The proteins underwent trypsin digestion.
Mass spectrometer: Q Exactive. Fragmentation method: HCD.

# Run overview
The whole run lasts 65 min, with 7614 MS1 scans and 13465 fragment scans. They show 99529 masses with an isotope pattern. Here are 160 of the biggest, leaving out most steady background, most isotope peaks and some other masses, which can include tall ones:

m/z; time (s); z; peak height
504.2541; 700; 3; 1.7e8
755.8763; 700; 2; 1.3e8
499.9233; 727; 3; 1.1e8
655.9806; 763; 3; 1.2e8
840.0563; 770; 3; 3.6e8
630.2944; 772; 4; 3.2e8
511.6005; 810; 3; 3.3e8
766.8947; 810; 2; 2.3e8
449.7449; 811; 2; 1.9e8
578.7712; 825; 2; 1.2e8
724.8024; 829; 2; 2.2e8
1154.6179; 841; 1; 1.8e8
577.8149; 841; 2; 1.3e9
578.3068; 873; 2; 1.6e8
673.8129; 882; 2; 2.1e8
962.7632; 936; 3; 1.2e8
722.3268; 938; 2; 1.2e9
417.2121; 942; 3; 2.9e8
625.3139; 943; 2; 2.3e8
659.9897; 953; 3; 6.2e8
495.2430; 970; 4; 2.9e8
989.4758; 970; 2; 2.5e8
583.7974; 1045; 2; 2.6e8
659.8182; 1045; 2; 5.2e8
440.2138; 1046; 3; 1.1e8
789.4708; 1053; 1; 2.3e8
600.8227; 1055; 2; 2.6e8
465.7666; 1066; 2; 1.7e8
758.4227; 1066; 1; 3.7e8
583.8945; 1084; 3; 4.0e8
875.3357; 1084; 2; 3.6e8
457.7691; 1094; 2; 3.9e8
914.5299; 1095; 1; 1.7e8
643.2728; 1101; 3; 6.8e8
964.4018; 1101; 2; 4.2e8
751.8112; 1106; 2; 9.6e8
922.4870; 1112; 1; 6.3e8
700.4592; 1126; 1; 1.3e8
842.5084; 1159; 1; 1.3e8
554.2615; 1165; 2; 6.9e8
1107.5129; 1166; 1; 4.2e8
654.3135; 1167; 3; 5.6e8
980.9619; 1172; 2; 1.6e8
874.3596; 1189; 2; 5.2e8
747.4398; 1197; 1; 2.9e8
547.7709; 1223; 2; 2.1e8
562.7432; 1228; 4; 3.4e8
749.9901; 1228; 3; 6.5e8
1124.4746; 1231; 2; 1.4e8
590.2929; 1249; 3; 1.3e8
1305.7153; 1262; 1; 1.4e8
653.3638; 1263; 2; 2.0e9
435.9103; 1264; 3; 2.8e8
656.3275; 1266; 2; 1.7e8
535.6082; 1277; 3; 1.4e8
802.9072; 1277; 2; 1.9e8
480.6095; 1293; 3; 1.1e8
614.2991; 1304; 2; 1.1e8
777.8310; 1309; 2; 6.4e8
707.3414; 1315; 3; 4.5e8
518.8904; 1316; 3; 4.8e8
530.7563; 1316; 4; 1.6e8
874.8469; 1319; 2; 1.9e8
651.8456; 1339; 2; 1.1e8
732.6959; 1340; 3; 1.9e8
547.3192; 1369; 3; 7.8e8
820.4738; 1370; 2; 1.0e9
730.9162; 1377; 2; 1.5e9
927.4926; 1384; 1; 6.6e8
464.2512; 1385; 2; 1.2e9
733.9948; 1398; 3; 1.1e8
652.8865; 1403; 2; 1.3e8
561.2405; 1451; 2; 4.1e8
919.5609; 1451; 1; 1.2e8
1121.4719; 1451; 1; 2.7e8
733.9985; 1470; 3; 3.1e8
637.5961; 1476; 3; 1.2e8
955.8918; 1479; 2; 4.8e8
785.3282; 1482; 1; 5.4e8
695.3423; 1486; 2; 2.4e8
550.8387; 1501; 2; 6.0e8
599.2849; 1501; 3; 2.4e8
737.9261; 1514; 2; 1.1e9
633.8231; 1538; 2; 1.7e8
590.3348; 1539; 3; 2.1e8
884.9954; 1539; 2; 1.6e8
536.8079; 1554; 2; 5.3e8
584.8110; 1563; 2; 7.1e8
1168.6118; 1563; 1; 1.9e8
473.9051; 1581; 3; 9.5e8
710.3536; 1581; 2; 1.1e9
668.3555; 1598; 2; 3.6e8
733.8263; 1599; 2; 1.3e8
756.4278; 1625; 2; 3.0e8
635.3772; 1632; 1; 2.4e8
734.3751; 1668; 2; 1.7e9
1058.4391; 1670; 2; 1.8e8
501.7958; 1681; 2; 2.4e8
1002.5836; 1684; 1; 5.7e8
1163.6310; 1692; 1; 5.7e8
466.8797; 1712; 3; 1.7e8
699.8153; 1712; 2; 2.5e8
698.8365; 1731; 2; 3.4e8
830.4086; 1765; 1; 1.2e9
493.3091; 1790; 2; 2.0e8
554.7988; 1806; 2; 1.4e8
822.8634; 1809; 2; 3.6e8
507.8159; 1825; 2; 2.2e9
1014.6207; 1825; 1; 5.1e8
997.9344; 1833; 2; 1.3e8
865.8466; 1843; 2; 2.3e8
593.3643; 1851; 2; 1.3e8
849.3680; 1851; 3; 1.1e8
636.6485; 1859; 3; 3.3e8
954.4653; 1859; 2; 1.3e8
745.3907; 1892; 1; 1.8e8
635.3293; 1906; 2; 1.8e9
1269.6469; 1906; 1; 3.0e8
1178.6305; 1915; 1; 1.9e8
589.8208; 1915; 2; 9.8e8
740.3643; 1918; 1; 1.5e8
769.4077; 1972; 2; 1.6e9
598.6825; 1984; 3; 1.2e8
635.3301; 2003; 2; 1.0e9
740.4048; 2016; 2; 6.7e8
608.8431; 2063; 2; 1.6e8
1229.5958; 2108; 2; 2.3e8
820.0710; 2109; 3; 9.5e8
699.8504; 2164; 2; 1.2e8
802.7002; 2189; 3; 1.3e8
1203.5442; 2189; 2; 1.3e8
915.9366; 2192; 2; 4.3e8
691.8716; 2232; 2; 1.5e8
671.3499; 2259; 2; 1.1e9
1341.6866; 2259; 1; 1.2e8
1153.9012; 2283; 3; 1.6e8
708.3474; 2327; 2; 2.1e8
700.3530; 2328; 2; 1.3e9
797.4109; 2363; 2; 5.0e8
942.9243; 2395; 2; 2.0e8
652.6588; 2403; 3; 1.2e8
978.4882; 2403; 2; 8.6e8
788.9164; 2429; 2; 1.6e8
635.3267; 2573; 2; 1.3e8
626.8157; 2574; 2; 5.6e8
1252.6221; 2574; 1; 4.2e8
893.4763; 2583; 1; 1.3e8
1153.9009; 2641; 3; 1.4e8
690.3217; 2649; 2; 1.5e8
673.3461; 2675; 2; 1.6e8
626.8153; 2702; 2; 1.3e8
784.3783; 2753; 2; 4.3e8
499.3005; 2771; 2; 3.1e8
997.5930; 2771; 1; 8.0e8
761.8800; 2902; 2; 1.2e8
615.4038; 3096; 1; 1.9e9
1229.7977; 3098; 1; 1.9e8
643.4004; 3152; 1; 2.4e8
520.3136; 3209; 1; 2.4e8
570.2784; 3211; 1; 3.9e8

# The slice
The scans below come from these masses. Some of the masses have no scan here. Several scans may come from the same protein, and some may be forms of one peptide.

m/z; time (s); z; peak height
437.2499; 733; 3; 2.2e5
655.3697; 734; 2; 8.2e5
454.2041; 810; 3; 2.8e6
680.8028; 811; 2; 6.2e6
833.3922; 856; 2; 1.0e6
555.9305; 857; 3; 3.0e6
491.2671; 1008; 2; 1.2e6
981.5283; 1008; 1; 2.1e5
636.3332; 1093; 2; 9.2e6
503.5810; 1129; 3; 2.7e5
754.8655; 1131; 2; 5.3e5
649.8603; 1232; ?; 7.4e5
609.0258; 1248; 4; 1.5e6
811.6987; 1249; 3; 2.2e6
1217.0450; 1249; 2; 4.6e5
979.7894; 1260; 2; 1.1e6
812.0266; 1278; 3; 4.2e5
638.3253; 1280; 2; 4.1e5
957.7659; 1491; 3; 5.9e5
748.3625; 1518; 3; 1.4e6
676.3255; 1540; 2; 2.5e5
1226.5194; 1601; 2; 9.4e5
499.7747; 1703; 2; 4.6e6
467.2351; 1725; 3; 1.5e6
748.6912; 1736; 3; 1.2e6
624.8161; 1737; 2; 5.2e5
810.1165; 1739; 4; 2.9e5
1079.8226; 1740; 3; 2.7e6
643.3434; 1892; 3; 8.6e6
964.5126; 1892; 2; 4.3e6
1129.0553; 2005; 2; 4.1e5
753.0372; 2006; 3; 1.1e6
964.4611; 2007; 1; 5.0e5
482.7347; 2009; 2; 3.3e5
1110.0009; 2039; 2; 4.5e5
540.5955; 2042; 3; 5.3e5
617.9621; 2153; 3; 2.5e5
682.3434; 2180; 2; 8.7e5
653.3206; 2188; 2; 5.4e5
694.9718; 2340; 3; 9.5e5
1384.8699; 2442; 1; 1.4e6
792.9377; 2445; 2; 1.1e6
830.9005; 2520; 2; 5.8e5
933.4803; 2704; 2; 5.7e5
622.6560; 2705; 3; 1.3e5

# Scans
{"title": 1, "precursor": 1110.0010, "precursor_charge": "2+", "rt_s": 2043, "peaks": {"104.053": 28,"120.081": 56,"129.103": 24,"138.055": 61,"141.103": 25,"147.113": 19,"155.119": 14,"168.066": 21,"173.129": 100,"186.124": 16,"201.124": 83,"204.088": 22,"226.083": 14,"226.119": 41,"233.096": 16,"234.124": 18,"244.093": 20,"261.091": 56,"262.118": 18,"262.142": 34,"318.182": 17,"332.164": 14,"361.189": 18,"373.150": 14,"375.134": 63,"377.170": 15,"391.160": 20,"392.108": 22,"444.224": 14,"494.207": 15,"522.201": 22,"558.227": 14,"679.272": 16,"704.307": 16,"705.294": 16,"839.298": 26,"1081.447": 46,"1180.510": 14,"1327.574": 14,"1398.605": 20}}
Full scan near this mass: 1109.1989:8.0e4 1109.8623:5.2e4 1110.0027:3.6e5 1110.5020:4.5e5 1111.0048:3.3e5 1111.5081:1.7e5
Possible sequences:
#1 TVMENFVAFVGK[Carbamidomethyl]C[Carbamidomethyl]C[Carbamidomethyl]AADDK (75%)
Fragment assignments: y1 = 147.11, y2 = 262.14, y3 = 377.17, y6 = 679.27, y7 = 839.30, y9 = 1081.45, y10 = 1180.51, y11 = 1327.57, y12 = 1398.61, b2 = 201.12, b3 = 332.16, y1-H2O = 129.10, b5-NH3 = 558.23, b6-H2O = 704.31, b6-NH3 = 705.29, a2 = 173.13, internal EN-H2O = 226.08, internal ME-CO = 233.10, internal NF-CO = 234.12, internal EN = 244.09, internal ME = 261.09, internal NF = 262.12, internal FVA = 318.18, internal NFV = 361.19, internal ENF-H2O = 373.15, internal MEN = 375.13, internal ENF = 391.16, internal C[Carbamidomethyl]C[Carbamidomethyl]A = 392.11, internal MENF = 522.20, Imm-M = 104.05, Imm-F = 120.08

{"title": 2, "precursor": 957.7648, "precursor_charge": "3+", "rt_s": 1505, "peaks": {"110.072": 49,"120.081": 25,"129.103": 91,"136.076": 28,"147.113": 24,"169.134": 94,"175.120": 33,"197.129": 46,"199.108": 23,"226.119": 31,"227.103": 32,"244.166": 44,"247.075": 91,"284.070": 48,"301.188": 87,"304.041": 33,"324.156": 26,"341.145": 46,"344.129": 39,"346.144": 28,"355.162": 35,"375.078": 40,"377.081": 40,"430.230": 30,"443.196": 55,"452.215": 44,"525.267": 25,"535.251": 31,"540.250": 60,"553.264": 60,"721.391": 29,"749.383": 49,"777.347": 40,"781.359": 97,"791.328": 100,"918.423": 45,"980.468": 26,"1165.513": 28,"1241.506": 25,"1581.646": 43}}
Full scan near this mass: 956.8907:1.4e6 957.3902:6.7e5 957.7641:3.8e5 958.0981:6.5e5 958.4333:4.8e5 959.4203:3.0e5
Possible sequences:
#1 MDVPVPPEQTPVPQDC[Carbamidomethyl]YHGNGQSYR (90%)
Fragment assignments: y1 = 175.12, y4 = 553.26, y7 = 781.36, y8 = 918.42, y10 = 1241.51, y13 = 1581.65, y13²⁺ = 791.33, y20²⁺ = 1165.51, b2 = 247.08, b3 = 346.14, b4 = 443.20, internal PPE = 324.16, internal PQD = 341.15, internal PEQ = 355.16, internal PPEQ = 452.22, Imm-H = 110.07, Imm-Y = 136.08

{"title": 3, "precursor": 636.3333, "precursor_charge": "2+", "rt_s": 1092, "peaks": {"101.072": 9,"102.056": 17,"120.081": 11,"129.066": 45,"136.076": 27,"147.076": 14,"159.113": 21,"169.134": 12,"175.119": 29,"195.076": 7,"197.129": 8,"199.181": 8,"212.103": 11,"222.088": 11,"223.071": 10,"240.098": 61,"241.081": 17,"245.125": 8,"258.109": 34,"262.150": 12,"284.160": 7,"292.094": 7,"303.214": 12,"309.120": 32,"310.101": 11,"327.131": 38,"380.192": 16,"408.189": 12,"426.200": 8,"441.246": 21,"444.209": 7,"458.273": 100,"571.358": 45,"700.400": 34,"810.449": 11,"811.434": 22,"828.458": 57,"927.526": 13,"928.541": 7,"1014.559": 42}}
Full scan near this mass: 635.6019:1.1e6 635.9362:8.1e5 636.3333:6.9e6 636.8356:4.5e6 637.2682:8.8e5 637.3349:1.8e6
Possible sequences:
#1 EQSVQEIPVSR (99%)
Fragment assignments: y1 = 175.12, y2 = 262.15, y4 = 458.27, y5 = 571.36, y6 = 700.40, y7 = 828.46, y8 = 927.53, y9 = 1014.56, b2 = 258.11, b4 = 444.21, y2-NH3 = 245.13, y4-NH3 = 441.25, y7-H2O = 810.45, y7-NH3 = 811.43, b2-H2O = 240.10, b2-NH3 = 241.08, b3-H2O = 327.13, b4-H2O = 426.20, a1 = 102.06, internal PV-CO = 169.13, internal PV = 197.13, internal PVS = 284.16, Imm-Q = 101.07

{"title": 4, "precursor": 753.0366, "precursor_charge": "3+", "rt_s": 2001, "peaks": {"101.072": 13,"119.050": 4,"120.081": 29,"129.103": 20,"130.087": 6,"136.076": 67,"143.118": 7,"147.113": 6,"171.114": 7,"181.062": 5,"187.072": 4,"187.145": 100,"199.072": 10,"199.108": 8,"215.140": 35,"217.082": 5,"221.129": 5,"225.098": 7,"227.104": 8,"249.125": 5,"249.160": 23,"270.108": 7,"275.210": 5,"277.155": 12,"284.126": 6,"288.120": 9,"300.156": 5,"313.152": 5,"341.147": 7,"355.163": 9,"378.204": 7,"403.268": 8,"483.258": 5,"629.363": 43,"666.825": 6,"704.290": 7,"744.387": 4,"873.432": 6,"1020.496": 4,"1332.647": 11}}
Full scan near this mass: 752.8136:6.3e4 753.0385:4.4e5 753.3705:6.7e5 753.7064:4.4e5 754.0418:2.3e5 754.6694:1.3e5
Possible sequences:
#1 TLYLADTFPTNFEDPEGAKK (99%)
Fragment assignments: y1 = 147.11, y2 = 275.21, y4 = 403.27, y6 = 629.36, y7 = 744.39, y8 = 873.43, y9 = 1020.50, y12 = 1332.65, y12²⁺ = 666.83, b2 = 215.14, b3 = 378.20, y1-H2O = 129.10, y1-NH3 = 130.09, a2 = 187.15, internal PT-CO = 171.11, internal AD = 187.07, internal DT-H2O = 199.07, internal PT = 199.11, internal DT = 217.08, internal TF-CO = 221.13, internal PE = 227.10, internal TF = 249.13, internal LY-CO = 249.16, internal ADT-H2O = 270.11, internal LY = 277.16, internal PEG = 284.13, internal ADT = 288.12, internal LAD = 300.16, internal PTN = 313.15, internal PEGA = 355.16, internal PEGAK = 483.26, internal PTNFED = 704.29, Imm-F = 120.08, Imm-Y = 136.08

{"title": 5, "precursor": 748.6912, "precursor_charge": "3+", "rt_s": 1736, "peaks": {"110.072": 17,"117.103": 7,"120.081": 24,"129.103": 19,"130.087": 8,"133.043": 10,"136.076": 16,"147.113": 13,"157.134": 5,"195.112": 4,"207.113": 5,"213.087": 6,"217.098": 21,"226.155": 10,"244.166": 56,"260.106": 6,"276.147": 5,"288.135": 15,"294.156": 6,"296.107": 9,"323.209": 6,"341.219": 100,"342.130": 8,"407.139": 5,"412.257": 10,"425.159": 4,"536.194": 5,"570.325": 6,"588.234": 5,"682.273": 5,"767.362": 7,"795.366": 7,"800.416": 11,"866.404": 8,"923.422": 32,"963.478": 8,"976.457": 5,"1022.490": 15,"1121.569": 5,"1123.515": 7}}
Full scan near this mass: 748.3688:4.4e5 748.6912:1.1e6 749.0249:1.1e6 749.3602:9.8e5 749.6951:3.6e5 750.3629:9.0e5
Possible sequences:
#1 GVHN[Deamidated]SEGLAGVVC[Carbamidomethyl]YTESAAPPK (90%)
Fragment assignments: y1 = 147.11, y2 = 244.17, y3 = 341.22, y4 = 412.26, y6 = 570.33, y8 = 800.42, y9 = 963.48, y10 = 1123.52, b3 = 294.16, b7 = 682.27, b8 = 795.37, b9 = 866.40, b10 = 923.42, b11 = 1022.49, b12 = 1121.57, y1-NH3 = 130.09, y2-H2O = 226.16, y3-H2O = 323.21, b3-H2O = 276.15, a2 = 129.10, internal PP = 195.11, internal VC[Carbamidomethyl] = 260.11, Imm-H = 110.07, Imm-C(cam) = 133.04, Imm-Y = 136.08

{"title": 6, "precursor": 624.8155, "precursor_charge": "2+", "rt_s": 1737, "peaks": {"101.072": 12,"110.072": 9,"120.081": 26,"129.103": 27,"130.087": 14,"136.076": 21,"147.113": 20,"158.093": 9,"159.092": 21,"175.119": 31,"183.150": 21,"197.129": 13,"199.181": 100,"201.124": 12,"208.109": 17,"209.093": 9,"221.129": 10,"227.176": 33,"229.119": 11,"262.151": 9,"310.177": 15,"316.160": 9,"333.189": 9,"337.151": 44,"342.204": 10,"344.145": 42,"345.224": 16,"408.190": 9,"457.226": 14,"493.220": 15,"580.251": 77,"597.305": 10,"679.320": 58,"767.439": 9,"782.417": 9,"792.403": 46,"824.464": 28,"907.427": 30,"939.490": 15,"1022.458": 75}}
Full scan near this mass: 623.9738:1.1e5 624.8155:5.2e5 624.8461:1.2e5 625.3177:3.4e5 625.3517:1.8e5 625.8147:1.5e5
Possible sequences:
#1 LLDDLVSC[Carbamidomethyl]ASR (99%)
Fragment assignments: y1 = 175.12, y2 = 262.15, y3 = 333.19, y4 = 493.22, y5 = 580.25, y6 = 679.32, y7 = 792.40, y8 = 907.43, y9 = 1022.46, b2 = 227.18, b3 = 342.20, b4 = 457.23, y1-NH3 = 158.09, y3-NH3 = 316.16, a2 = 199.18, internal LD-CO = 201.12, internal LD = 229.12, internal LDD = 344.15

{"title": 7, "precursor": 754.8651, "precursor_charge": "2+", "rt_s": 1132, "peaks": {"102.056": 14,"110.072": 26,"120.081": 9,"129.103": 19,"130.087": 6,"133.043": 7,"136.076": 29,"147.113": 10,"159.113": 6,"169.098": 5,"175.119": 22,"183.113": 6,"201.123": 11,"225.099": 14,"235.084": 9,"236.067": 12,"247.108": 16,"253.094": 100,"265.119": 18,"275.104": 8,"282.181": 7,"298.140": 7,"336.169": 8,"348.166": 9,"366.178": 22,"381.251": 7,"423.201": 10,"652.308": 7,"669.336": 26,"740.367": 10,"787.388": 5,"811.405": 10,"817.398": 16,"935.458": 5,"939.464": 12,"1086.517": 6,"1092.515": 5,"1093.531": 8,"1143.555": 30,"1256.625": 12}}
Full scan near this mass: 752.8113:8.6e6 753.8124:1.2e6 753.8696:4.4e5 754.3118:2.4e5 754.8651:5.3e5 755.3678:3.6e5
Possible sequences:
#1 DHLGFQAAPGPQDR (99%)
Fragment assignments: y1 = 175.12, y6 = 669.34, y7 = 740.37, y8 = 811.41, y9 = 939.46, y11 = 1143.56, y12 = 1256.63, b2 = 253.09, b3 = 366.18, b4 = 423.20, y6-NH3 = 652.31, b2-H2O = 235.08, b3-H2O = 348.17, a2 = 225.10, internal AP = 169.10, Imm-H = 110.07, Imm-F = 120.08

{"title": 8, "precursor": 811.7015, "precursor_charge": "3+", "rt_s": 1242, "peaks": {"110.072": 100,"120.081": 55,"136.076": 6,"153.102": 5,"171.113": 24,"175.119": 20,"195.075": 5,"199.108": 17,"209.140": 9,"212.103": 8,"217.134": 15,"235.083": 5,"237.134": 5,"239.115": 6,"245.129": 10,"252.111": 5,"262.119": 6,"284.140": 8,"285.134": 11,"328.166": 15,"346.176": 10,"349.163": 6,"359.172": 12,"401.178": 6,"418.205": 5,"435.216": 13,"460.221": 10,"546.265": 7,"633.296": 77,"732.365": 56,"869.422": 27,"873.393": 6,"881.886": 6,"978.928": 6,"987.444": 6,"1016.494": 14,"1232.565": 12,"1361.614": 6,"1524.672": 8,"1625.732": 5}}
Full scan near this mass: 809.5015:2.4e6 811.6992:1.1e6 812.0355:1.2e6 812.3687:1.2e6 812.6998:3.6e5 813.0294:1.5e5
Possible sequences:
#1 TPFNPNHTYESEFHVSQNER (99%)
Fragment assignments: y1 = 175.12, y3 = 418.21, y4 = 546.27, y5 = 633.30, y6 = 732.37, y7 = 869.42, y7²⁺ = 435.22, y8 = 1016.49, y10 = 1232.57, y11 = 1361.61, y12 = 1524.67, y13 = 1625.73, y14²⁺ = 881.89, y16²⁺ = 987.44, b2 = 199.11, b3 = 346.18, b4 = 460.22, y3-NH3 = 401.18, y16-NH3²⁺ = 978.93, b3-H2O = 328.17, a2 = 171.11, internal HV-CO = 209.14, internal NP = 212.10, internal PF-CO = 217.13, internal HV = 237.13, internal HT = 239.12, internal PF = 245.13, internal NH = 252.11, internal FN = 262.12, internal FH = 285.13, internal PNH = 349.16, internal PFN = 359.17, Imm-H = 110.07, Imm-F = 120.08, Imm-Y = 136.08

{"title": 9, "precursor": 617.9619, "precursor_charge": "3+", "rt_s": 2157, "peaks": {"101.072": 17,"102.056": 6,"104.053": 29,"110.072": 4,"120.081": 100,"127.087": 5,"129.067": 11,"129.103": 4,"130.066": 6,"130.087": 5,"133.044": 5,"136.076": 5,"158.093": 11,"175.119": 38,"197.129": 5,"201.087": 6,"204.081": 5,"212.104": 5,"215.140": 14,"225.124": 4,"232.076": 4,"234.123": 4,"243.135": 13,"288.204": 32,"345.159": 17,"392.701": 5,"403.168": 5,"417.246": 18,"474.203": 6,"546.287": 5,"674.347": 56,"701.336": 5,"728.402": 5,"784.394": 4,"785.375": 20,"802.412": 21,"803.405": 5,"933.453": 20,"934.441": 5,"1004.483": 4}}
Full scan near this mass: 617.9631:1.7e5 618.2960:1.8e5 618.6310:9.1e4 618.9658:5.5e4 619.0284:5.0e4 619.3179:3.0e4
Possible sequences:
#1 IEC[Carbamidomethyl]ALNFAMQGAEEIR (99%)
Fragment assignments: y1 = 175.12, y2 = 288.20, y3 = 417.25, y4 = 546.29, y6 = 674.35, y7 = 802.41, y8 = 933.45, y9 = 1004.48, b2 = 243.14, b3 = 403.17, b4 = 474.20, b6 = 701.34, y1-NH3 = 158.09, y7-H2O = 784.39, y7-NH3 = 785.38, y7-H2O²⁺ = 392.70, b2-H2O = 225.12, a2 = 215.14, internal GA = 129.07, internal AE = 201.09, internal C[Carbamidomethyl]A-CO = 204.08, internal C[Carbamidomethyl]A = 232.08, internal C[Carbamidomethyl]AL = 345.16, Imm-Q = 101.07, Imm-E = 102.06, Imm-M = 104.05, Imm-F = 120.08, Imm-C(cam) = 133.04

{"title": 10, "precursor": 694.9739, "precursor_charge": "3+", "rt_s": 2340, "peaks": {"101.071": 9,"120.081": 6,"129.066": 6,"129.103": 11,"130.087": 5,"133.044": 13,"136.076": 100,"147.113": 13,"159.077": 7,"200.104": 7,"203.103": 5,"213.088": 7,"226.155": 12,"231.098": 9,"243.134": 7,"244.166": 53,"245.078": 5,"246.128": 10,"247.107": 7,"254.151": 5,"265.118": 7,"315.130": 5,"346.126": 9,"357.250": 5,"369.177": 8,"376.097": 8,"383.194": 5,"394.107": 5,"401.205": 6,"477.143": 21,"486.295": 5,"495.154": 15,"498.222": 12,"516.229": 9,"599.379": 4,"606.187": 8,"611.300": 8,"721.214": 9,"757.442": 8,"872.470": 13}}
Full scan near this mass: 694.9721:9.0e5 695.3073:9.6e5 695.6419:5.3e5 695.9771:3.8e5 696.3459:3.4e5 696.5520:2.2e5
Possible sequences:
#1 C[Pyro-carbamidomethyl]SYTEDAQC[Carbamidomethyl]IDGTIEIPK (70%)
Fragment assignments: y1 = 147.11, y2 = 244.17, y3 = 357.25, y4 = 486.30, y5 = 599.38, y7 = 757.44, y8 = 872.47, b3 = 394.11, b4 = 495.15, y1-H2O = 129.10, y1-NH3 = 130.09, y2-H2O = 226.16, b3-H2O = 376.10, b4-H2O = 477.14, b5-H2O = 606.19, b6-H2O = 721.21, internal GT = 159.08, internal AQ = 200.10, internal TE-CO = 203.10, internal TE-H2O = 213.09, internal TE = 231.10, internal IE = 243.13, internal ED = 245.08, internal YT-H2O = 247.11, internal YT = 265.12, internal DAQ = 315.13, internal TED = 346.13, internal GTIE = 401.21, Imm-Q = 101.07, Imm-C(cam) = 133.04, Imm-Y = 136.08

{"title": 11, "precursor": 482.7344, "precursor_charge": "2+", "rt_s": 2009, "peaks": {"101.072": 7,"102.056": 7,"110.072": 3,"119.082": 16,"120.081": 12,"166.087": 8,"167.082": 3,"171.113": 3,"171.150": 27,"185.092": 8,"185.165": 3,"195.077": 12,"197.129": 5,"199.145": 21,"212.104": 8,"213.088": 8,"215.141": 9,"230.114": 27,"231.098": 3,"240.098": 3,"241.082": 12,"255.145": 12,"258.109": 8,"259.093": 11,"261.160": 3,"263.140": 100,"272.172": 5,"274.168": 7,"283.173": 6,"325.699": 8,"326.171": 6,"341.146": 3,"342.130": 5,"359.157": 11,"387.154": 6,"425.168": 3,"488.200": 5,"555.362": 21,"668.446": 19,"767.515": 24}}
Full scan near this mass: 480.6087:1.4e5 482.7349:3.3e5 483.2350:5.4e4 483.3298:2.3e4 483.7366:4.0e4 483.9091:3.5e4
Possible sequences:
#1 TQEELTPF (99%)
Fragment assignments: y1 = 166.09, y2 = 263.14, b2 = 230.11, b3 = 359.16, b4 = 488.20, b2-H2O = 212.10, b2-NH3 = 213.09, b3-H2O = 341.15, b3-NH3 = 342.13, internal LT-H2O = 197.13, internal LT = 215.14, internal EE-CO = 231.10, internal QE-H2O = 240.10, internal EE-H2O = 241.08, internal QE = 258.11, internal EE = 259.09, internal QEE = 387.15, Imm-Q = 101.07, Imm-E = 102.06, Imm-F = 120.08

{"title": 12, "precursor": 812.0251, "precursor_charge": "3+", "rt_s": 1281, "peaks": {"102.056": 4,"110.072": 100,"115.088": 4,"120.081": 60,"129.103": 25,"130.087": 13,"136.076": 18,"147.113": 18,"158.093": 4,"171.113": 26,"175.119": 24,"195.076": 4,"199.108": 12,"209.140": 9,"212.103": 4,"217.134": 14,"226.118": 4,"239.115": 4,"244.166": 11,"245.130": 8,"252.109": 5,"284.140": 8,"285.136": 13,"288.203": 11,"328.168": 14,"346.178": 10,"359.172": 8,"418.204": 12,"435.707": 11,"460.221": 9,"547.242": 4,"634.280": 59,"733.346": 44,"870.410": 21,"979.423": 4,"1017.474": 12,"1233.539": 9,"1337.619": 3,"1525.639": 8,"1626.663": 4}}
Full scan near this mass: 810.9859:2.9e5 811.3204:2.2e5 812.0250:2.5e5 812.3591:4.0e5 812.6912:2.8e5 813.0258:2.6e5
Against scan 8, this peptide measures about 0.97 Da heavier. Recurring here: scan 8's b2, b3, b4, y1 and y3. Moved by the same mass, divided by the ion's charge: scan 8's y4 to 547.24, y5 to 634.28, y6 to 733.35, y7 to 870.41, y7²⁺ to 435.71.
Possible sequences:
#1 TPFNPNHTYESEFHVSQ[Deamidated]NER (85%)
#2 TPFNPNHTYESEFHVSQN[Deamidated]ER (15%)
Same sequence; the site is what is uncertain.
Fragment assignments under the best match: y1 = 175.12, y3 = 418.20, y4 = 547.24, y5 = 634.28, y6 = 733.35, y7 = 870.41, y7²⁺ = 435.71, y8 = 1017.47, y10 = 1233.54, y12 = 1525.64, b2 = 199.11, b3 = 346.18, b4 = 460.22, y1-NH3 = 158.09, y16-NH3²⁺ = 979.42, b3-H2O = 328.17, a2 = 171.11, internal NP = 212.10, internal PF-CO = 217.13, internal HT = 239.12, internal PF = 245.13, internal NH = 252.11, internal FH = 285.14, internal PFN = 359.17, Imm-E = 102.06, Imm-H = 110.07, Imm-F = 120.08, Imm-Y = 136.08

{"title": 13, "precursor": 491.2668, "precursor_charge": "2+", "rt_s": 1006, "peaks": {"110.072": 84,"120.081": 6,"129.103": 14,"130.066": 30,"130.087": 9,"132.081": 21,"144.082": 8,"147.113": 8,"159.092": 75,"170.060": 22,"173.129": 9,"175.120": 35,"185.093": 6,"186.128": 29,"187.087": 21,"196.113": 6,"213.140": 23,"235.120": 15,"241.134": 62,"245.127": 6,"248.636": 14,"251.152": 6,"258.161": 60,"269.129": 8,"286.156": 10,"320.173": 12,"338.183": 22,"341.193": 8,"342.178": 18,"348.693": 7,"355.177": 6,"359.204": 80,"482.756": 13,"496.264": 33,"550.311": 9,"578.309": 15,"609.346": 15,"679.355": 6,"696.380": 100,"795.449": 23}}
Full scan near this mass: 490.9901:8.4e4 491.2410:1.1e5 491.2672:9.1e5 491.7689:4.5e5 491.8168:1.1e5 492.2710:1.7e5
Possible sequences:
#1 WVSLHPSR (99%)
Fragment assignments: y1 = 175.12, y3 = 359.20, y4 = 496.26, y4²⁺ = 248.64, y5 = 609.35, y6 = 696.38, y6²⁺ = 348.69, y7 = 795.45, b2 = 286.16, y2-NH3 = 245.13, y3-H2O = 341.19, y3-NH3 = 342.18, y6-NH3 = 679.36, b3-H2O = 355.18, a2 = 258.16, parent-NH3²⁺ = 482.76, internal PS = 185.09, internal HP = 235.12, internal LH = 251.15, internal SLH-H2O = 320.17, internal SLH = 338.18, Imm-H = 110.07, Imm-W = 159.09

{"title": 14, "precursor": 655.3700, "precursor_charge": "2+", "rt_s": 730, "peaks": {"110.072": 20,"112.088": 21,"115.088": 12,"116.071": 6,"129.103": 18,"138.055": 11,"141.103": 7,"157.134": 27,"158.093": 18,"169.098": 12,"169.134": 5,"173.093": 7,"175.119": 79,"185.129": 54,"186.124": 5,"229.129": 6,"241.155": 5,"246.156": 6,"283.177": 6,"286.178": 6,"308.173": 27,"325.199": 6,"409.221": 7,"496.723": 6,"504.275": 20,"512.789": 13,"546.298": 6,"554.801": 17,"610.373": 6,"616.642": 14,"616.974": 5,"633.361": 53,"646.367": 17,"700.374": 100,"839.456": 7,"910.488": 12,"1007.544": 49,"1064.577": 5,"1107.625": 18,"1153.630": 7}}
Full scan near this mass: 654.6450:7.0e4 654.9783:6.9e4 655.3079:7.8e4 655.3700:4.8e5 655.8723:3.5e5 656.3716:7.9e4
Possible sequences:
#1 LATPARPGATQAR (99%)
Fragment assignments: y1 = 175.12, y2 = 246.16, y5 = 546.30, y7 = 700.37, y10²⁺ = 512.79, b2 = 185.13, b3 = 286.18, b6 = 610.37, b11 = 1064.58, y1-NH3 = 158.09, y2-NH3 = 229.13, y8-NH3 = 839.46, y9-NH3 = 910.49, y10-NH3 = 1007.54, y10-NH3²⁺ = 504.28, y11-NH3²⁺ = 554.80, a2 = 157.13, parent-H2O²⁺ = 646.37, internal PA-CO = 141.10, internal PA = 169.10, internal AT = 173.09, internal PAR = 325.20, Imm-R-NH3 = 112.09

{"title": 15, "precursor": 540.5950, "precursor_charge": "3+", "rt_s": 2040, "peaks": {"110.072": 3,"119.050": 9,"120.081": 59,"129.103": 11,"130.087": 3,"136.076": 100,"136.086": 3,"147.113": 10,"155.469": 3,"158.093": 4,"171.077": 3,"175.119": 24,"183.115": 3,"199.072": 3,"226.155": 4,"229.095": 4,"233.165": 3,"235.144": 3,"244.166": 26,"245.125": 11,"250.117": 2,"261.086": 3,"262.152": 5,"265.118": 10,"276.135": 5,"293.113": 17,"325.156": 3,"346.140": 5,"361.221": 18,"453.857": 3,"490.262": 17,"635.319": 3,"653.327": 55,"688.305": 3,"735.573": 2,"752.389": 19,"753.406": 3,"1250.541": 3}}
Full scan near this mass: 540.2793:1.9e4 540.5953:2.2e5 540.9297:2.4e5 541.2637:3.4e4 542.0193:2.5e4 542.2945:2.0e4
Possible sequences:
#1 ESFLNNYVYEVSR (99%)
Fragment assignments: y1 = 175.12, y2 = 262.15, y3 = 361.22, y4 = 490.26, y5 = 653.33, y6 = 752.39, y1-NH3 = 158.09, y2-NH3 = 245.13, y5-H2O = 635.32, b2-H2O = 199.07, b3-H2O = 346.14, internal NN = 229.10, internal YE-CO = 265.12, internal YE = 293.11, Imm-F = 120.08, Imm-Y = 136.08

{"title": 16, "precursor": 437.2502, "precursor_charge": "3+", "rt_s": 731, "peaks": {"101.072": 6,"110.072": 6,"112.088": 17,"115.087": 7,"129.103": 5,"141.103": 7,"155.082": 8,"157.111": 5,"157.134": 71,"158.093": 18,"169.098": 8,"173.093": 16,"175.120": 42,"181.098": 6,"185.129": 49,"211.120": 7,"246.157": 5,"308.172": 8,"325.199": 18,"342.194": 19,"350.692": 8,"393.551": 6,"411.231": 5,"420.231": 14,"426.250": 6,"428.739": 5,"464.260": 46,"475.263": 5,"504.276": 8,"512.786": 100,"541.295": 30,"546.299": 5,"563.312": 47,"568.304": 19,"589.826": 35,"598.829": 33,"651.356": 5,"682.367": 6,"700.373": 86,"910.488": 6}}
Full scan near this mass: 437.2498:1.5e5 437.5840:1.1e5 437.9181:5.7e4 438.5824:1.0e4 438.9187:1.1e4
The same neutral mass as scan 14, at another charge and at about the same time. Recurring here: that scan's b2, y1, y2, y5, y7 and y10²⁺.
Possible sequences:
#1 LATPARPGATQAR (99%)
Fragment assignments: y1 = 175.12, y2 = 246.16, y4 = 475.26, y5 = 546.30, y7 = 700.37, y7²⁺ = 350.69, y8²⁺ = 428.74, y9²⁺ = 464.26, y10²⁺ = 512.79, y10³⁺ = 342.19, y11²⁺ = 563.31, y12²⁺ = 598.83, b2 = 185.13, y1-NH3 = 158.09, y7-H2O = 682.37, y8-NH3²⁺ = 420.23, y9-NH3 = 910.49, y10-NH3²⁺ = 504.28, y12-H2O²⁺ = 589.83, a2 = 157.13, internal PA-CO = 141.10, internal PG = 155.08, internal PA = 169.10, internal AT = 173.09, internal PAR = 325.20, Imm-Q = 101.07, Imm-R-NH3 = 112.09

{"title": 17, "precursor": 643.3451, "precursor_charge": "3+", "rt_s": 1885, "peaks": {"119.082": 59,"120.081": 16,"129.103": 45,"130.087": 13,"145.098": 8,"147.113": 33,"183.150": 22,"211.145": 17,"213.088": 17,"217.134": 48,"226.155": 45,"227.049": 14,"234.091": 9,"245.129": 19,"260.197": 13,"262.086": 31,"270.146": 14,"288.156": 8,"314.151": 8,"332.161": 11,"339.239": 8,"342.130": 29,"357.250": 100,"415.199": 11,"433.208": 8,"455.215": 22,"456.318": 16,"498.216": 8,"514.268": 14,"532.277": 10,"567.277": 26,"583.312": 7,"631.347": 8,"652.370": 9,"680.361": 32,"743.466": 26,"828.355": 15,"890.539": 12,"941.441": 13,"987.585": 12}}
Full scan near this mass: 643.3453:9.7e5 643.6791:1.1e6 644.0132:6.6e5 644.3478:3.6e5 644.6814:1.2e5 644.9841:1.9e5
Possible sequences:
#1 TC[Carbamidomethyl]PKPDELPFSTVVPLK (99%)
Fragment assignments: y1 = 147.11, y2 = 260.20, y3 = 357.25, y4 = 456.32, y7 = 743.47, y8 = 890.54, y9 = 987.59, b2 = 262.09, b7 = 828.36, b8 = 941.44, y1-H2O = 129.10, y1-NH3 = 130.09, y3-H2O = 339.24, a2 = 234.09, internal STV-H2O = 270.15, internal STV = 288.16, internal PFS-H2O = 314.15, internal PFS = 332.16, internal PDE = 342.13, internal PFST = 433.21, internal PDEL = 455.22, internal PFSTV = 532.28, internal PKPDE = 567.28, internal PFSTVV = 631.35, internal PKPDEL = 680.36, Imm-F = 120.08

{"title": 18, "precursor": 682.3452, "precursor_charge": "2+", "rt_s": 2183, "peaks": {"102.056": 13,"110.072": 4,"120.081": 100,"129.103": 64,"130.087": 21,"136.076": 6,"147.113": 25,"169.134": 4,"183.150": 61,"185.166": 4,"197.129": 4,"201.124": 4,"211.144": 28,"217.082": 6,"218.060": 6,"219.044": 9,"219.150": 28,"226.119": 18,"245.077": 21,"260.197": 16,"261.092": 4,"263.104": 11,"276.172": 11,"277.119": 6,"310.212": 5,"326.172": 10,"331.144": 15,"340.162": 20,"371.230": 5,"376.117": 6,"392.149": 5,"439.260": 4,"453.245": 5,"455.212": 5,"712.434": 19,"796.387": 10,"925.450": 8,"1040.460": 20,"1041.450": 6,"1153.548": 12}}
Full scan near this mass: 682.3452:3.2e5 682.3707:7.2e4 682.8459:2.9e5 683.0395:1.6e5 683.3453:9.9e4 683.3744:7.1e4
Possible sequences:
#1 LPIDEMEFELK (99%)
Fragment assignments: y1 = 147.11, y2 = 260.20, y6 = 796.39, y8 = 1040.46, y9 = 1153.55, b2 = 211.14, b4 = 439.26, y1-H2O = 129.10, y1-NH3 = 130.09, y3-H2O = 371.23, a2 = 183.15, internal DE-CO = 217.08, internal DE = 245.08, internal EM = 261.09, internal EF = 277.12, internal PID = 326.17, internal DEM = 376.12, internal PIDE = 455.21, Imm-E = 102.06, Imm-F = 120.08

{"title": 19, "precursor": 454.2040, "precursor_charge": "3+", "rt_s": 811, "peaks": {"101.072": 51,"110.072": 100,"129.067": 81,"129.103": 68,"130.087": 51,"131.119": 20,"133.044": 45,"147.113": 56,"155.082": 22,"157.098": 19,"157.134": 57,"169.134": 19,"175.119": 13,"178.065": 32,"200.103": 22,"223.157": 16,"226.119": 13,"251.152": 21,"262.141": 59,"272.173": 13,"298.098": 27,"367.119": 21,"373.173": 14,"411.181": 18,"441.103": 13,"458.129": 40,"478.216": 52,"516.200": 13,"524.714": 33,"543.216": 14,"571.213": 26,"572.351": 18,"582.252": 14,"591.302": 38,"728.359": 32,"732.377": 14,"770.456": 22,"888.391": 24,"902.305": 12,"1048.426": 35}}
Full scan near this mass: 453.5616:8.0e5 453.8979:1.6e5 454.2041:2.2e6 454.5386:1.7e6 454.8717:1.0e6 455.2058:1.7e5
Possible sequences:
#1 AGAIC[Carbamidomethyl]C[Carbamidomethyl]HLSEDK (99%)
Fragment assignments: y1 = 147.11, y2 = 262.14, y4 = 478.22, y5 = 591.30, y6 = 728.36, y7 = 888.39, y8 = 1048.43, y8²⁺ = 524.71, b2 = 129.07, b3 = 200.10, y1-H2O = 129.10, y1-NH3 = 130.09, y3-H2O = 373.17, y8-NH3²⁺ = 516.20, a2 = 101.07, internal HL-CO = 223.16, internal HL = 251.15, internal C[Carbamidomethyl]H = 298.10, internal C[Carbamidomethyl]HL = 411.18, internal C[Carbamidomethyl]C[Carbamidomethyl]H = 458.13, internal IC[Carbamidomethyl]C[Carbamidomethyl]H = 571.21, Imm-H = 110.07, Imm-C(cam) = 133.04

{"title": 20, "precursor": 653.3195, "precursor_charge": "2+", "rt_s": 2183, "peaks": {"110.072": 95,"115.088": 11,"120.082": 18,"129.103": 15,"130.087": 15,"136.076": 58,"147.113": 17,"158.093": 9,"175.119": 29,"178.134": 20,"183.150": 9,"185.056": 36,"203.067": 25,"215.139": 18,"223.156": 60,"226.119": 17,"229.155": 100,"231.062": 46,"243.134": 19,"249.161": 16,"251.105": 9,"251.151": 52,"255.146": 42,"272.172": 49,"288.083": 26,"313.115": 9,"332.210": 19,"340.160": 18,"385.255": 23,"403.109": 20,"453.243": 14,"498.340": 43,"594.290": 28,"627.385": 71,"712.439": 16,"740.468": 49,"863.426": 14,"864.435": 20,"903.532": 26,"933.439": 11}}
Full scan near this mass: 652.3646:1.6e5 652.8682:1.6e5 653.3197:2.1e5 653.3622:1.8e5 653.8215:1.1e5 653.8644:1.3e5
Possible sequences:
#1 DDGDYIEIIPR (99%)
Fragment assignments: y1 = 175.12, y2 = 272.17, y3 = 385.26, y4 = 498.34, y5 = 627.39, y6 = 740.47, y7 = 903.53, b2 = 231.06, b3 = 288.08, b4 = 403.11, y1-NH3 = 158.09, y2-NH3 = 255.15, a2 = 203.07, internal IE-CO = 215.14, internal IE = 243.13, Imm-Y = 136.08

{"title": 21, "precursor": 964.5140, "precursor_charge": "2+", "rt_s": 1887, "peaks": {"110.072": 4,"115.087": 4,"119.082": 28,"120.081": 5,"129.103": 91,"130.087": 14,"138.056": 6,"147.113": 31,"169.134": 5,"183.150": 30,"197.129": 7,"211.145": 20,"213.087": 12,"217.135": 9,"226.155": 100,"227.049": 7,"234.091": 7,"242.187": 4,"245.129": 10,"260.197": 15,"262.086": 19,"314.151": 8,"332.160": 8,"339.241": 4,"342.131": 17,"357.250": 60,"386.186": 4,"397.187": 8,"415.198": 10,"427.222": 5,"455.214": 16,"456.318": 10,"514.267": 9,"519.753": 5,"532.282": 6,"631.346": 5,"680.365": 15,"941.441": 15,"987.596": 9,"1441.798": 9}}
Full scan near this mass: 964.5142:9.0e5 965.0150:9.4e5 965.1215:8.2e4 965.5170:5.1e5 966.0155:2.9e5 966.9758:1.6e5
Same neutral mass as scan 17, in a different charge state and at about the same time. Shared peaks include scan 17's b2, b8, y1, y2, y3, y4 and y9.
Possible sequences:
#1 TC[Carbamidomethyl]PKPDELPFSTVVPLK (99%)
Fragment assignments: y1 = 147.11, y2 = 260.20, y3 = 357.25, y4 = 456.32, y9 = 987.60, y13 = 1441.80, b2 = 262.09, b8 = 941.44, b9²⁺ = 519.75, y1-H2O = 129.10, y1-NH3 = 130.09, y2-H2O = 242.19, y3-H2O = 339.24, a2 = 234.09, internal PFS-H2O = 314.15, internal PFS = 332.16, internal PDE = 342.13, internal C[Carbamidomethyl]PK = 386.19, internal PDEL = 455.21, internal PFSTV = 532.28, internal PFSTVV = 631.35, internal PKPDEL = 680.37, Imm-F = 120.08

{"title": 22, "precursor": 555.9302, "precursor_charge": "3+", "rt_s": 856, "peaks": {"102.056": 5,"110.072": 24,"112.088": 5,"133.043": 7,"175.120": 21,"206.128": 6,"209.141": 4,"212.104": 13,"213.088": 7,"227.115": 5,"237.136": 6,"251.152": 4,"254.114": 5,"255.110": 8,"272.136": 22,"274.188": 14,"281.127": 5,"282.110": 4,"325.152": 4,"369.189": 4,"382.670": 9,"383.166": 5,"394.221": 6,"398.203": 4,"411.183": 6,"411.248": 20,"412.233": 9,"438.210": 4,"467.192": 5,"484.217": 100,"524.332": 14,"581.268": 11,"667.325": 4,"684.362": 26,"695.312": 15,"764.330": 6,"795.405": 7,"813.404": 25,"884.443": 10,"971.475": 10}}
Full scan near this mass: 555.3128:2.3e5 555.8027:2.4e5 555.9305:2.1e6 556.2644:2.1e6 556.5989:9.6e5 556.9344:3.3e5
Possible sequences:
#1 RDPDPNSAEC[Carbamidomethyl]LHVR (99%)
Fragment assignments: y1 = 175.12, y2 = 274.19, y3 = 411.25, y3²⁺ = 206.13, y4 = 524.33, y5 = 684.36, y6 = 813.40, y7 = 884.44, y8 = 971.48, b2 = 272.14, b3 = 369.19, b4 = 484.22, b5 = 581.27, b6 = 695.31, y3-NH3 = 394.22, y6-H2O²⁺ = 398.20, b2-NH3 = 255.11, b4-NH3 = 467.19, b7-H2O = 764.33, b7-H2O²⁺ = 382.67, b7-NH3²⁺ = 383.17, internal HV-CO = 209.14, internal PN = 212.10, internal DP = 213.09, internal HV = 237.14, internal LH = 251.15, internal C[Carbamidomethyl]LH = 411.18, Imm-E = 102.06, Imm-H = 110.07, Imm-R-NH3 = 112.09, Imm-C(cam) = 133.04

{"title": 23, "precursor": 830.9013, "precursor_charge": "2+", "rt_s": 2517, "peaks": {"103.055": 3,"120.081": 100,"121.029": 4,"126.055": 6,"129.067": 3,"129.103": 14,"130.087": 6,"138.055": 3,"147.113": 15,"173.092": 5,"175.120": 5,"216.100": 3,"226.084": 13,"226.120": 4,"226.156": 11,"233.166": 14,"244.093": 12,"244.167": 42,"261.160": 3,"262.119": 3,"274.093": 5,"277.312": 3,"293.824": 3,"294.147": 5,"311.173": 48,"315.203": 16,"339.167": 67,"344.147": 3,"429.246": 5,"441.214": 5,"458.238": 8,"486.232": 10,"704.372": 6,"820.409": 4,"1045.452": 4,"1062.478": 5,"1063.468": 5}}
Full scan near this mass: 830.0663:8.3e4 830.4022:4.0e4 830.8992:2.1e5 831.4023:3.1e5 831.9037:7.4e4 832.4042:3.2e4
Possible sequences:
#1 [Gln->pyro-Glu]-QNLFLNEDQFNAPK (99%)
Fragment assignments: y1 = 147.11, y2 = 244.17, y3 = 315.20, y4 = 429.25, y6 = 704.37, y9 = 1062.48, b2 = 226.08, b3 = 339.17, b4 = 486.23, y1-H2O = 129.10, y1-NH3 = 130.09, y2-H2O = 226.16, y9-NH3 = 1045.45, a3 = 311.17, a4 = 458.24, internal NE-CO = 216.10, internal LF-CO = 233.17, internal NE = 244.09, internal LF = 261.16, internal FN = 262.12, Imm-F = 120.08

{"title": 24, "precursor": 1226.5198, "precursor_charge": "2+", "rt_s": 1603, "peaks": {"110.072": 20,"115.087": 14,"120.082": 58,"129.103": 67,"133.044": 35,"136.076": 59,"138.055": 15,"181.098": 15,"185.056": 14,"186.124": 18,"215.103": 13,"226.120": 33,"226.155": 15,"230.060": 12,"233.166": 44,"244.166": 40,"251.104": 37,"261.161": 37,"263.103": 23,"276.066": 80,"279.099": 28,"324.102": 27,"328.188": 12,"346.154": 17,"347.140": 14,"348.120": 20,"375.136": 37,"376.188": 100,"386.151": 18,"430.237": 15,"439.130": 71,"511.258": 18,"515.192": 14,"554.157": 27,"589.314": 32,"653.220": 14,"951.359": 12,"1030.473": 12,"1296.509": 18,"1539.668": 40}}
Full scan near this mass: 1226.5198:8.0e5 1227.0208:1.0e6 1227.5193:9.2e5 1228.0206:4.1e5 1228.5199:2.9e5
Possible sequences:
#1 LFDYC[Carbamidomethyl]DVPQC[Carbamidomethyl]ESSFDC[Carbamidomethyl]GKPK (90%)
Fragment assignments: y2 = 244.17, y5 = 589.31, y13 = 1539.67, b2 = 261.16, b3 = 376.19, y1-H2O = 129.10, y2-H2O = 226.16, a2 = 233.17, internal C[Carbamidomethyl]GK = 346.15, internal C[Carbamidomethyl]DV = 375.14, internal PQC[Carbamidomethyl] = 386.15, internal DYC[Carbamidomethyl] = 439.13, internal PQC[Carbamidomethyl]E = 515.19, internal DYC[Carbamidomethyl]D = 554.16, Imm-F = 120.08, Imm-C(cam) = 133.04, Imm-Y = 136.08

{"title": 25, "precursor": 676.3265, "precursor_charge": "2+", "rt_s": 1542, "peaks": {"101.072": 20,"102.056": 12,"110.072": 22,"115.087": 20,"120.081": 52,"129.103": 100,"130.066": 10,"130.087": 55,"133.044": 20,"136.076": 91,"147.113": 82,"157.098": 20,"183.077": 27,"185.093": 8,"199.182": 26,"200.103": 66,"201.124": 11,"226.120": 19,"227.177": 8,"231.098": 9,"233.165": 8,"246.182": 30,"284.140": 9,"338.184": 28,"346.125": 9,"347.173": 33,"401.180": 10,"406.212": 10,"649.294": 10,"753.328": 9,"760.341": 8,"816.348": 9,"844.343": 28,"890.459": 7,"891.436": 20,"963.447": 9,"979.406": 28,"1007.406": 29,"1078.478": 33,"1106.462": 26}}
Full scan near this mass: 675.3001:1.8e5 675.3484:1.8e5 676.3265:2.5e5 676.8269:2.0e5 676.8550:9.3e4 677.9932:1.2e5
Possible sequences:
#1 DERPWC[Carbamidomethyl]YVVK (99%)
Fragment assignments: y1 = 147.11, y2 = 246.18, b3 = 401.18, b6 = 844.34, b7 = 1007.41, y1-H2O = 129.10, y1-NH3 = 130.09, a6 = 816.35, a7 = 979.41, Imm-E = 102.06, Imm-C(cam) = 133.04, Imm-Y = 136.08

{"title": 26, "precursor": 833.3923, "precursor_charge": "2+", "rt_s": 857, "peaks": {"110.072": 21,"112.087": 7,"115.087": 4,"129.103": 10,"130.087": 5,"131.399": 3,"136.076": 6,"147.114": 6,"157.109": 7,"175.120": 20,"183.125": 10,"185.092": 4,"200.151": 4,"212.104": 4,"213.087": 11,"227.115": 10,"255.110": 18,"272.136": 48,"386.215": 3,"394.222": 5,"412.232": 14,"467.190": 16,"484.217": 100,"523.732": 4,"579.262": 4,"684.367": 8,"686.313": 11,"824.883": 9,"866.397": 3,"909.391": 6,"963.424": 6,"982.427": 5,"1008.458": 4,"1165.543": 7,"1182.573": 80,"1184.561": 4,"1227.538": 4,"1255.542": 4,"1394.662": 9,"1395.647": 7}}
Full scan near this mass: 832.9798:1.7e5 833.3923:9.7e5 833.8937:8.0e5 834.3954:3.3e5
Same neutral mass as scan 22, in a different charge state and at about the same time. Shared peaks include scan 22's b2, b4, y1 and y5.
Possible sequences:
#1 RDPDPNSAEC[Carbamidomethyl]LHVR (90%)
Fragment assignments: y1 = 175.12, y5 = 684.37, y10 = 1182.57, y12 = 1394.66, b2 = 272.14, b4 = 484.22, b9 = 982.43, b11 = 1255.54, y1-H2O = 157.11, y3-NH3 = 394.22, y10-NH3 = 1165.54, b2-NH3 = 255.11, b4-NH3 = 467.19, parent-NH3²⁺ = 824.88, internal DP-CO = 185.09, internal PN = 212.10, internal DP = 213.09, Imm-H = 110.07, Imm-R-NH3 = 112.09

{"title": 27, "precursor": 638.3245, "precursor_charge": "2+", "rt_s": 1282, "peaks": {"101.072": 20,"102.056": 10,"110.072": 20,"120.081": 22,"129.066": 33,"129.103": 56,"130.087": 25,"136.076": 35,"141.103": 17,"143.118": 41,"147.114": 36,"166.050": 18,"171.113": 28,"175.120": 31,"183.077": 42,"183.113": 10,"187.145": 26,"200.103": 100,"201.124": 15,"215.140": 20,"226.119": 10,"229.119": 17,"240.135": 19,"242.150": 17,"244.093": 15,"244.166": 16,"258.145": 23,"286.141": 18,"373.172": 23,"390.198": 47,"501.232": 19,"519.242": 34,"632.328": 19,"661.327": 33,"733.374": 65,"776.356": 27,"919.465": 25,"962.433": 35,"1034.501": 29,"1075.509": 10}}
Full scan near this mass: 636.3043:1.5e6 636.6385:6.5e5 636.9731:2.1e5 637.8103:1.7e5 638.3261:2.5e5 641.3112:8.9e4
Possible sequences:
#1 AGIDSVTLENEK (99%)
Fragment assignments: y1 = 147.11, y3 = 390.20, y4 = 519.24, y5 = 632.33, y6 = 733.37, y9 = 1034.50, b2 = 129.07, b3 = 242.15, y1-H2O = 129.10, y1-NH3 = 130.09, y2-H2O = 258.15, y3-NH3 = 373.17, y4-H2O = 501.23, a2 = 101.07, internal GID = 286.14, Imm-E = 102.06

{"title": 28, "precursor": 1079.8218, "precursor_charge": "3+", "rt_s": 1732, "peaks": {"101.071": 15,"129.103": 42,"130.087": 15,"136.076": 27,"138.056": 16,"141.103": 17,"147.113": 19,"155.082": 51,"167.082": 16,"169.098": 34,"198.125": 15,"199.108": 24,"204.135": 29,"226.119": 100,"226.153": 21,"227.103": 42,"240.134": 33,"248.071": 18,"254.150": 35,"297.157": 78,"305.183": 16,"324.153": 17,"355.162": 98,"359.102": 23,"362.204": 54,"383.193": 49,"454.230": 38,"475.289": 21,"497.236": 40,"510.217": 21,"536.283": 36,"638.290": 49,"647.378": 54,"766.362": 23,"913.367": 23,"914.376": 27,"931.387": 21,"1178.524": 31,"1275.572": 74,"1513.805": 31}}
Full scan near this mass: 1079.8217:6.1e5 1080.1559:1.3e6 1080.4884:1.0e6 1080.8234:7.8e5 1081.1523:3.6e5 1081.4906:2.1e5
Possible sequences:
#1 C[Carbamidomethyl]SETPEQVPAAPQAPGVENPPEADC[Carbamidomethyl]MIGTGK (90%)
Fragment assignments: y1 = 147.11, y2 = 204.14, y3 = 305.18, y4 = 362.20, y5 = 475.29, y7 = 766.36, y11 = 1178.52, y12 = 1275.57, y12²⁺ = 638.29, b2 = 248.07, b8 = 931.39, y1-H2O = 129.10, y1-NH3 = 130.09, b3-H2O = 359.10, b8-H2O = 913.37, internal APG = 226.12, internal PAA = 240.13, internal PGV = 254.15, internal APQ = 297.16, internal PEQ = 355.16, internal PGVE = 383.19, internal PEQV = 454.23, internal PGVEN = 497.24, internal PPEAD = 510.22, internal PAAPQA = 536.28, Imm-Q = 101.07, b8-H2O iso1 = 914.38

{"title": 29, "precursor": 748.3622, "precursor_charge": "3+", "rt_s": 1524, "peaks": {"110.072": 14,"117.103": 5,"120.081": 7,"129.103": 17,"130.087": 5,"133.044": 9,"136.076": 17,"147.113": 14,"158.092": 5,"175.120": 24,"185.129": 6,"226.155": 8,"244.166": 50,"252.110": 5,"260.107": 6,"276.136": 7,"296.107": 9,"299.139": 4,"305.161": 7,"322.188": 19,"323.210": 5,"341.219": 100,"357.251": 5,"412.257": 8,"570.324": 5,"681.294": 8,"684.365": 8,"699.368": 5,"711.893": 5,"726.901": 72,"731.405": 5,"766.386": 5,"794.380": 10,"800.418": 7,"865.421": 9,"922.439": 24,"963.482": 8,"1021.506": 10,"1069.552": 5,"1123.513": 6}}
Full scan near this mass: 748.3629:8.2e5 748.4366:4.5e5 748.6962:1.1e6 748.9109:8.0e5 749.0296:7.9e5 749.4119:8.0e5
Relative to scan 5, this peptide measures about 0.99 Da lighter. Shared peaks include that scan's y1, y2, y3, y4, y6, y8, y9 and y10. Moved by the same mass: that scan's b7 to 681.29, b8 to 794.38, b9 to 865.42, b10 to 922.44, b11 to 1021.51.
Possible sequences:
#1 GVHNSEGLAGVVC[Carbamidomethyl]YTESAAPPK (99%)
Fragment assignments: y1 = 147.11, y2 = 244.17, y3 = 341.22, y4 = 412.26, y6 = 570.32, y7 = 699.37, y8 = 800.42, y9 = 963.48, y10 = 1123.51, b7 = 681.29, b8 = 794.38, b9 = 865.42, b10 = 922.44, b11 = 1021.51, y1-NH3 = 130.09, y2-H2O = 226.16, y3-H2O = 323.21, a2 = 129.10, a8 = 766.39, internal LA = 185.13, internal HN = 252.11, internal VC[Carbamidomethyl] = 260.11, Imm-H = 110.07, Imm-C(cam) = 133.04, Imm-Y = 136.08

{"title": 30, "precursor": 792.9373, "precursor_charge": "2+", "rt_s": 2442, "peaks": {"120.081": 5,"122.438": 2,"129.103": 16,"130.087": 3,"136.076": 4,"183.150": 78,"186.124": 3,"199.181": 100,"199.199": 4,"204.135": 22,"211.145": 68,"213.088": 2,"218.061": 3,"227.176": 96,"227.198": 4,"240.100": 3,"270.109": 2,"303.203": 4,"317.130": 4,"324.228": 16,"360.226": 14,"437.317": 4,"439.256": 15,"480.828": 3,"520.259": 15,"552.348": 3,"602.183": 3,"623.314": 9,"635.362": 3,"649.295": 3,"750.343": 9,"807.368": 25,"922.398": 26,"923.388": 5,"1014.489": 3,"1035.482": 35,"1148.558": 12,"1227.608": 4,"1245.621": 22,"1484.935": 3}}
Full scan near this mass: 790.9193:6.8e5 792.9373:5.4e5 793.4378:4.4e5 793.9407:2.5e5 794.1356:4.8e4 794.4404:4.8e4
Possible sequences:
#1 LLIPLLDGTEC[Carbamidomethyl]GVGK (99%)
Fragment assignments: y2 = 204.14, y3 = 303.20, y4 = 360.23, y5 = 520.26, y6 = 649.30, y7 = 750.34, y8 = 807.37, y9 = 922.40, y10 = 1035.48, y11 = 1148.56, y12 = 1245.62, y12²⁺ = 623.31, b2 = 227.18, b4 = 437.32, y1-H2O = 129.10, y1-NH3 = 130.09, y2-H2O = 186.12, y12-H2O = 1227.61, a2 = 199.18, internal IP-CO = 183.15, internal IP = 211.15, internal C[Carbamidomethyl]G = 218.06, internal C[Carbamidomethyl]GV = 317.13, internal LIP = 324.23, internal PLLD = 439.26

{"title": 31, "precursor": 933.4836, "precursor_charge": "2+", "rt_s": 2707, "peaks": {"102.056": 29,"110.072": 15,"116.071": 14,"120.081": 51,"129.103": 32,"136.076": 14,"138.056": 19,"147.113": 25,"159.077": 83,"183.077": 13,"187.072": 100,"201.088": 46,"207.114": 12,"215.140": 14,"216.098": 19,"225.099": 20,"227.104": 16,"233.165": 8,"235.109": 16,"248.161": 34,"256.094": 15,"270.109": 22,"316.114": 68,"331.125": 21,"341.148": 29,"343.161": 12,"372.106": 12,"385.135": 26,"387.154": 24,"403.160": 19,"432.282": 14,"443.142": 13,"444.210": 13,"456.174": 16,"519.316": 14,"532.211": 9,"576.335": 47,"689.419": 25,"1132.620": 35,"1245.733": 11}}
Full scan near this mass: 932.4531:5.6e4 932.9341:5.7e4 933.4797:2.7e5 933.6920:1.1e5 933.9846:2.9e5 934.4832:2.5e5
Possible sequences:
#1 DAEASFITNDLLGSALTK (90%)
Fragment assignments: y1 = 147.11, y2 = 248.16, y4 = 432.28, y5 = 519.32, y6 = 576.34, y7 = 689.42, y11 = 1132.62, b2 = 187.07, b3 = 316.11, b4 = 387.15, y1-H2O = 129.10, b5-H2O = 456.17, a2 = 159.08, internal AE-H2O = 183.08, internal AE = 201.09, internal SF-CO = 207.11, internal IT = 215.14, internal TN = 216.10, internal SF = 235.11, internal TND = 331.13, internal NDL = 343.16, internal ITND = 444.21, Imm-E = 102.06, Imm-F = 120.08

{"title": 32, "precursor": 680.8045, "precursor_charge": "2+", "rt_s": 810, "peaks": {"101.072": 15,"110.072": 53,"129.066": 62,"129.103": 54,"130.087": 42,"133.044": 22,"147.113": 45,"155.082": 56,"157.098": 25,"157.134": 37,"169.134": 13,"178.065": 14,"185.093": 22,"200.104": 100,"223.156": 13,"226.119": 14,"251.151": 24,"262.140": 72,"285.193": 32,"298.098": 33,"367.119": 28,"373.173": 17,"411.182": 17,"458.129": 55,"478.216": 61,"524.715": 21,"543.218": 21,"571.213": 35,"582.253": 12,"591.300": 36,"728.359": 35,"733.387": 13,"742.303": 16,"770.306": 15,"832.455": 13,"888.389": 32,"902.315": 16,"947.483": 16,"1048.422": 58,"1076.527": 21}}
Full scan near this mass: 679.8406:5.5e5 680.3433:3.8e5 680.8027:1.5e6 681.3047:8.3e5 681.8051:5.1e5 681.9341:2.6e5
Same neutral mass as scan 19, at another charge and at about the same time. Shared peaks include scan 19's y1, y2, y4, y5, y6, y7, y8 and y8²⁺.
Possible sequences:
#1 AGAIC[Carbamidomethyl]C[Carbamidomethyl]HLSEDK (99%)
Fragment assignments: y1 = 147.11, y2 = 262.14, y4 = 478.22, y5 = 591.30, y6 = 728.36, y7 = 888.39, y8 = 1048.42, y8²⁺ = 524.72, b2 = 129.07, b3 = 200.10, b7 = 770.31, y1-H2O = 129.10, y1-NH3 = 130.09, y3-H2O = 373.17, a2 = 101.07, internal HL-CO = 223.16, internal HL = 251.15, internal C[Carbamidomethyl]H = 298.10, internal C[Carbamidomethyl]HL = 411.18, internal C[Carbamidomethyl]C[Carbamidomethyl]H = 458.13, internal IC[Carbamidomethyl]C[Carbamidomethyl]H = 571.21, Imm-H = 110.07, Imm-C(cam) = 133.04

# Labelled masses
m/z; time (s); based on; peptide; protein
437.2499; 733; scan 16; LATPARPGATQAR; -
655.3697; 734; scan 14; LATPARPGATQAR; -
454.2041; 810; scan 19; AGAIC[Carbamidomethyl]C[Carbamidomethyl]HLSEDK; -
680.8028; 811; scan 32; AGAIC[Carbamidomethyl]C[Carbamidomethyl]HLSEDK; -
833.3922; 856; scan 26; RDPDPNSAEC[Carbamidomethyl]LHVR; -
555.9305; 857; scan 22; RDPDPNSAEC[Carbamidomethyl]LHVR; -
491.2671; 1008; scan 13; WVSLHPSR; -
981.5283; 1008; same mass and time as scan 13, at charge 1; WVSLHPSR; -
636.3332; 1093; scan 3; EQSVQEIPVSR; -
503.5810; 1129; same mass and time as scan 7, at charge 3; DHLGFQAAPGPQDR; -
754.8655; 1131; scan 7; DHLGFQAAPGPQDR; -
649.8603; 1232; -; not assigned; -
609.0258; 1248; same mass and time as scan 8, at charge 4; TPFNPNHTYESEFHVSQNER; -
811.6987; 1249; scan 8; TPFNPNHTYESEFHVSQNER; -
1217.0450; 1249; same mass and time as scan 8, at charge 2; TPFNPNHTYESEFHVSQNER; -
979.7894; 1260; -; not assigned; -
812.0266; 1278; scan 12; TPFNPNHTYESEFHVSQ[Deamidated]NER (site uncertain); -
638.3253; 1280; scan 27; AGIDSVTLENEK; -
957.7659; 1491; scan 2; MDVPVPPEQTPVPQDC[Carbamidomethyl]YHGNGQSYR; -
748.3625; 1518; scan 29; GVHNSEGLAGVVC[Carbamidomethyl]YTESAAPPK; -
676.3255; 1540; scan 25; DERPWC[Carbamidomethyl]YVVK; HGFAC
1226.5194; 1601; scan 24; LFDYC[Carbamidomethyl]DVPQC[Carbamidomethyl]ESSFDC[Carbamidomethyl]GKPK; -
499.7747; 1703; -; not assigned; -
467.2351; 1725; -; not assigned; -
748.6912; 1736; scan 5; GVHN[Deamidated]SEGLAGVVC[Carbamidomethyl]YTESAAPPK; -
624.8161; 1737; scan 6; LLDDLVSC[Carbamidomethyl]ASR; -
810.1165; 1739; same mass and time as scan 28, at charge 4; C[Carbamidomethyl]SETPEQVPAAPQAPGVENPPEADC[Carbamidomethyl]MIGTGK; -
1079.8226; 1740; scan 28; C[Carbamidomethyl]SETPEQVPAAPQAPGVENPPEADC[Carbamidomethyl]MIGTGK; -
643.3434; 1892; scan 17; TC[Carbamidomethyl]PKPDELPFSTVVPLK; -
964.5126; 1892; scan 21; TC[Carbamidomethyl]PKPDELPFSTVVPLK; -
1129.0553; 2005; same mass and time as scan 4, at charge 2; TLYLADTFPTNFEDPEGAKK; -
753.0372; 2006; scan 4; TLYLADTFPTNFEDPEGAKK; -
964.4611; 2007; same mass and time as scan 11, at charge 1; TQEELTPF; -
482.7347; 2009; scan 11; TQEELTPF; -
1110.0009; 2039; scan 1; TVMENFVAFVGK[Carbamidomethyl]C[Carbamidomethyl]C[Carbamidomethyl]AADDK (uncertain); -
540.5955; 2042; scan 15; ESFLNNYVYEVSR; -
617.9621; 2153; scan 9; IEC[Carbamidomethyl]ALNFAMQGAEEIR; -
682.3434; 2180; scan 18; LPIDEMEFELK; -
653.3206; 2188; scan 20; DDGDYIEIIPR; -
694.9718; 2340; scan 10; C[Pyro-carbamidomethyl]SYTEDAQC[Carbamidomethyl]IDGTIEIPK (uncertain); -
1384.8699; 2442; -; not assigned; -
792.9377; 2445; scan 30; LLIPLLDGTEC[Carbamidomethyl]GVGK; -
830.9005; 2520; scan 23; [Gln->pyro-Glu]-QNLFLNEDQFNAPK; -
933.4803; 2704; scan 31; DAEASFITNDLLGSALTK; -
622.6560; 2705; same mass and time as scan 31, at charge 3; DAEASFITNDLLGSALTK; -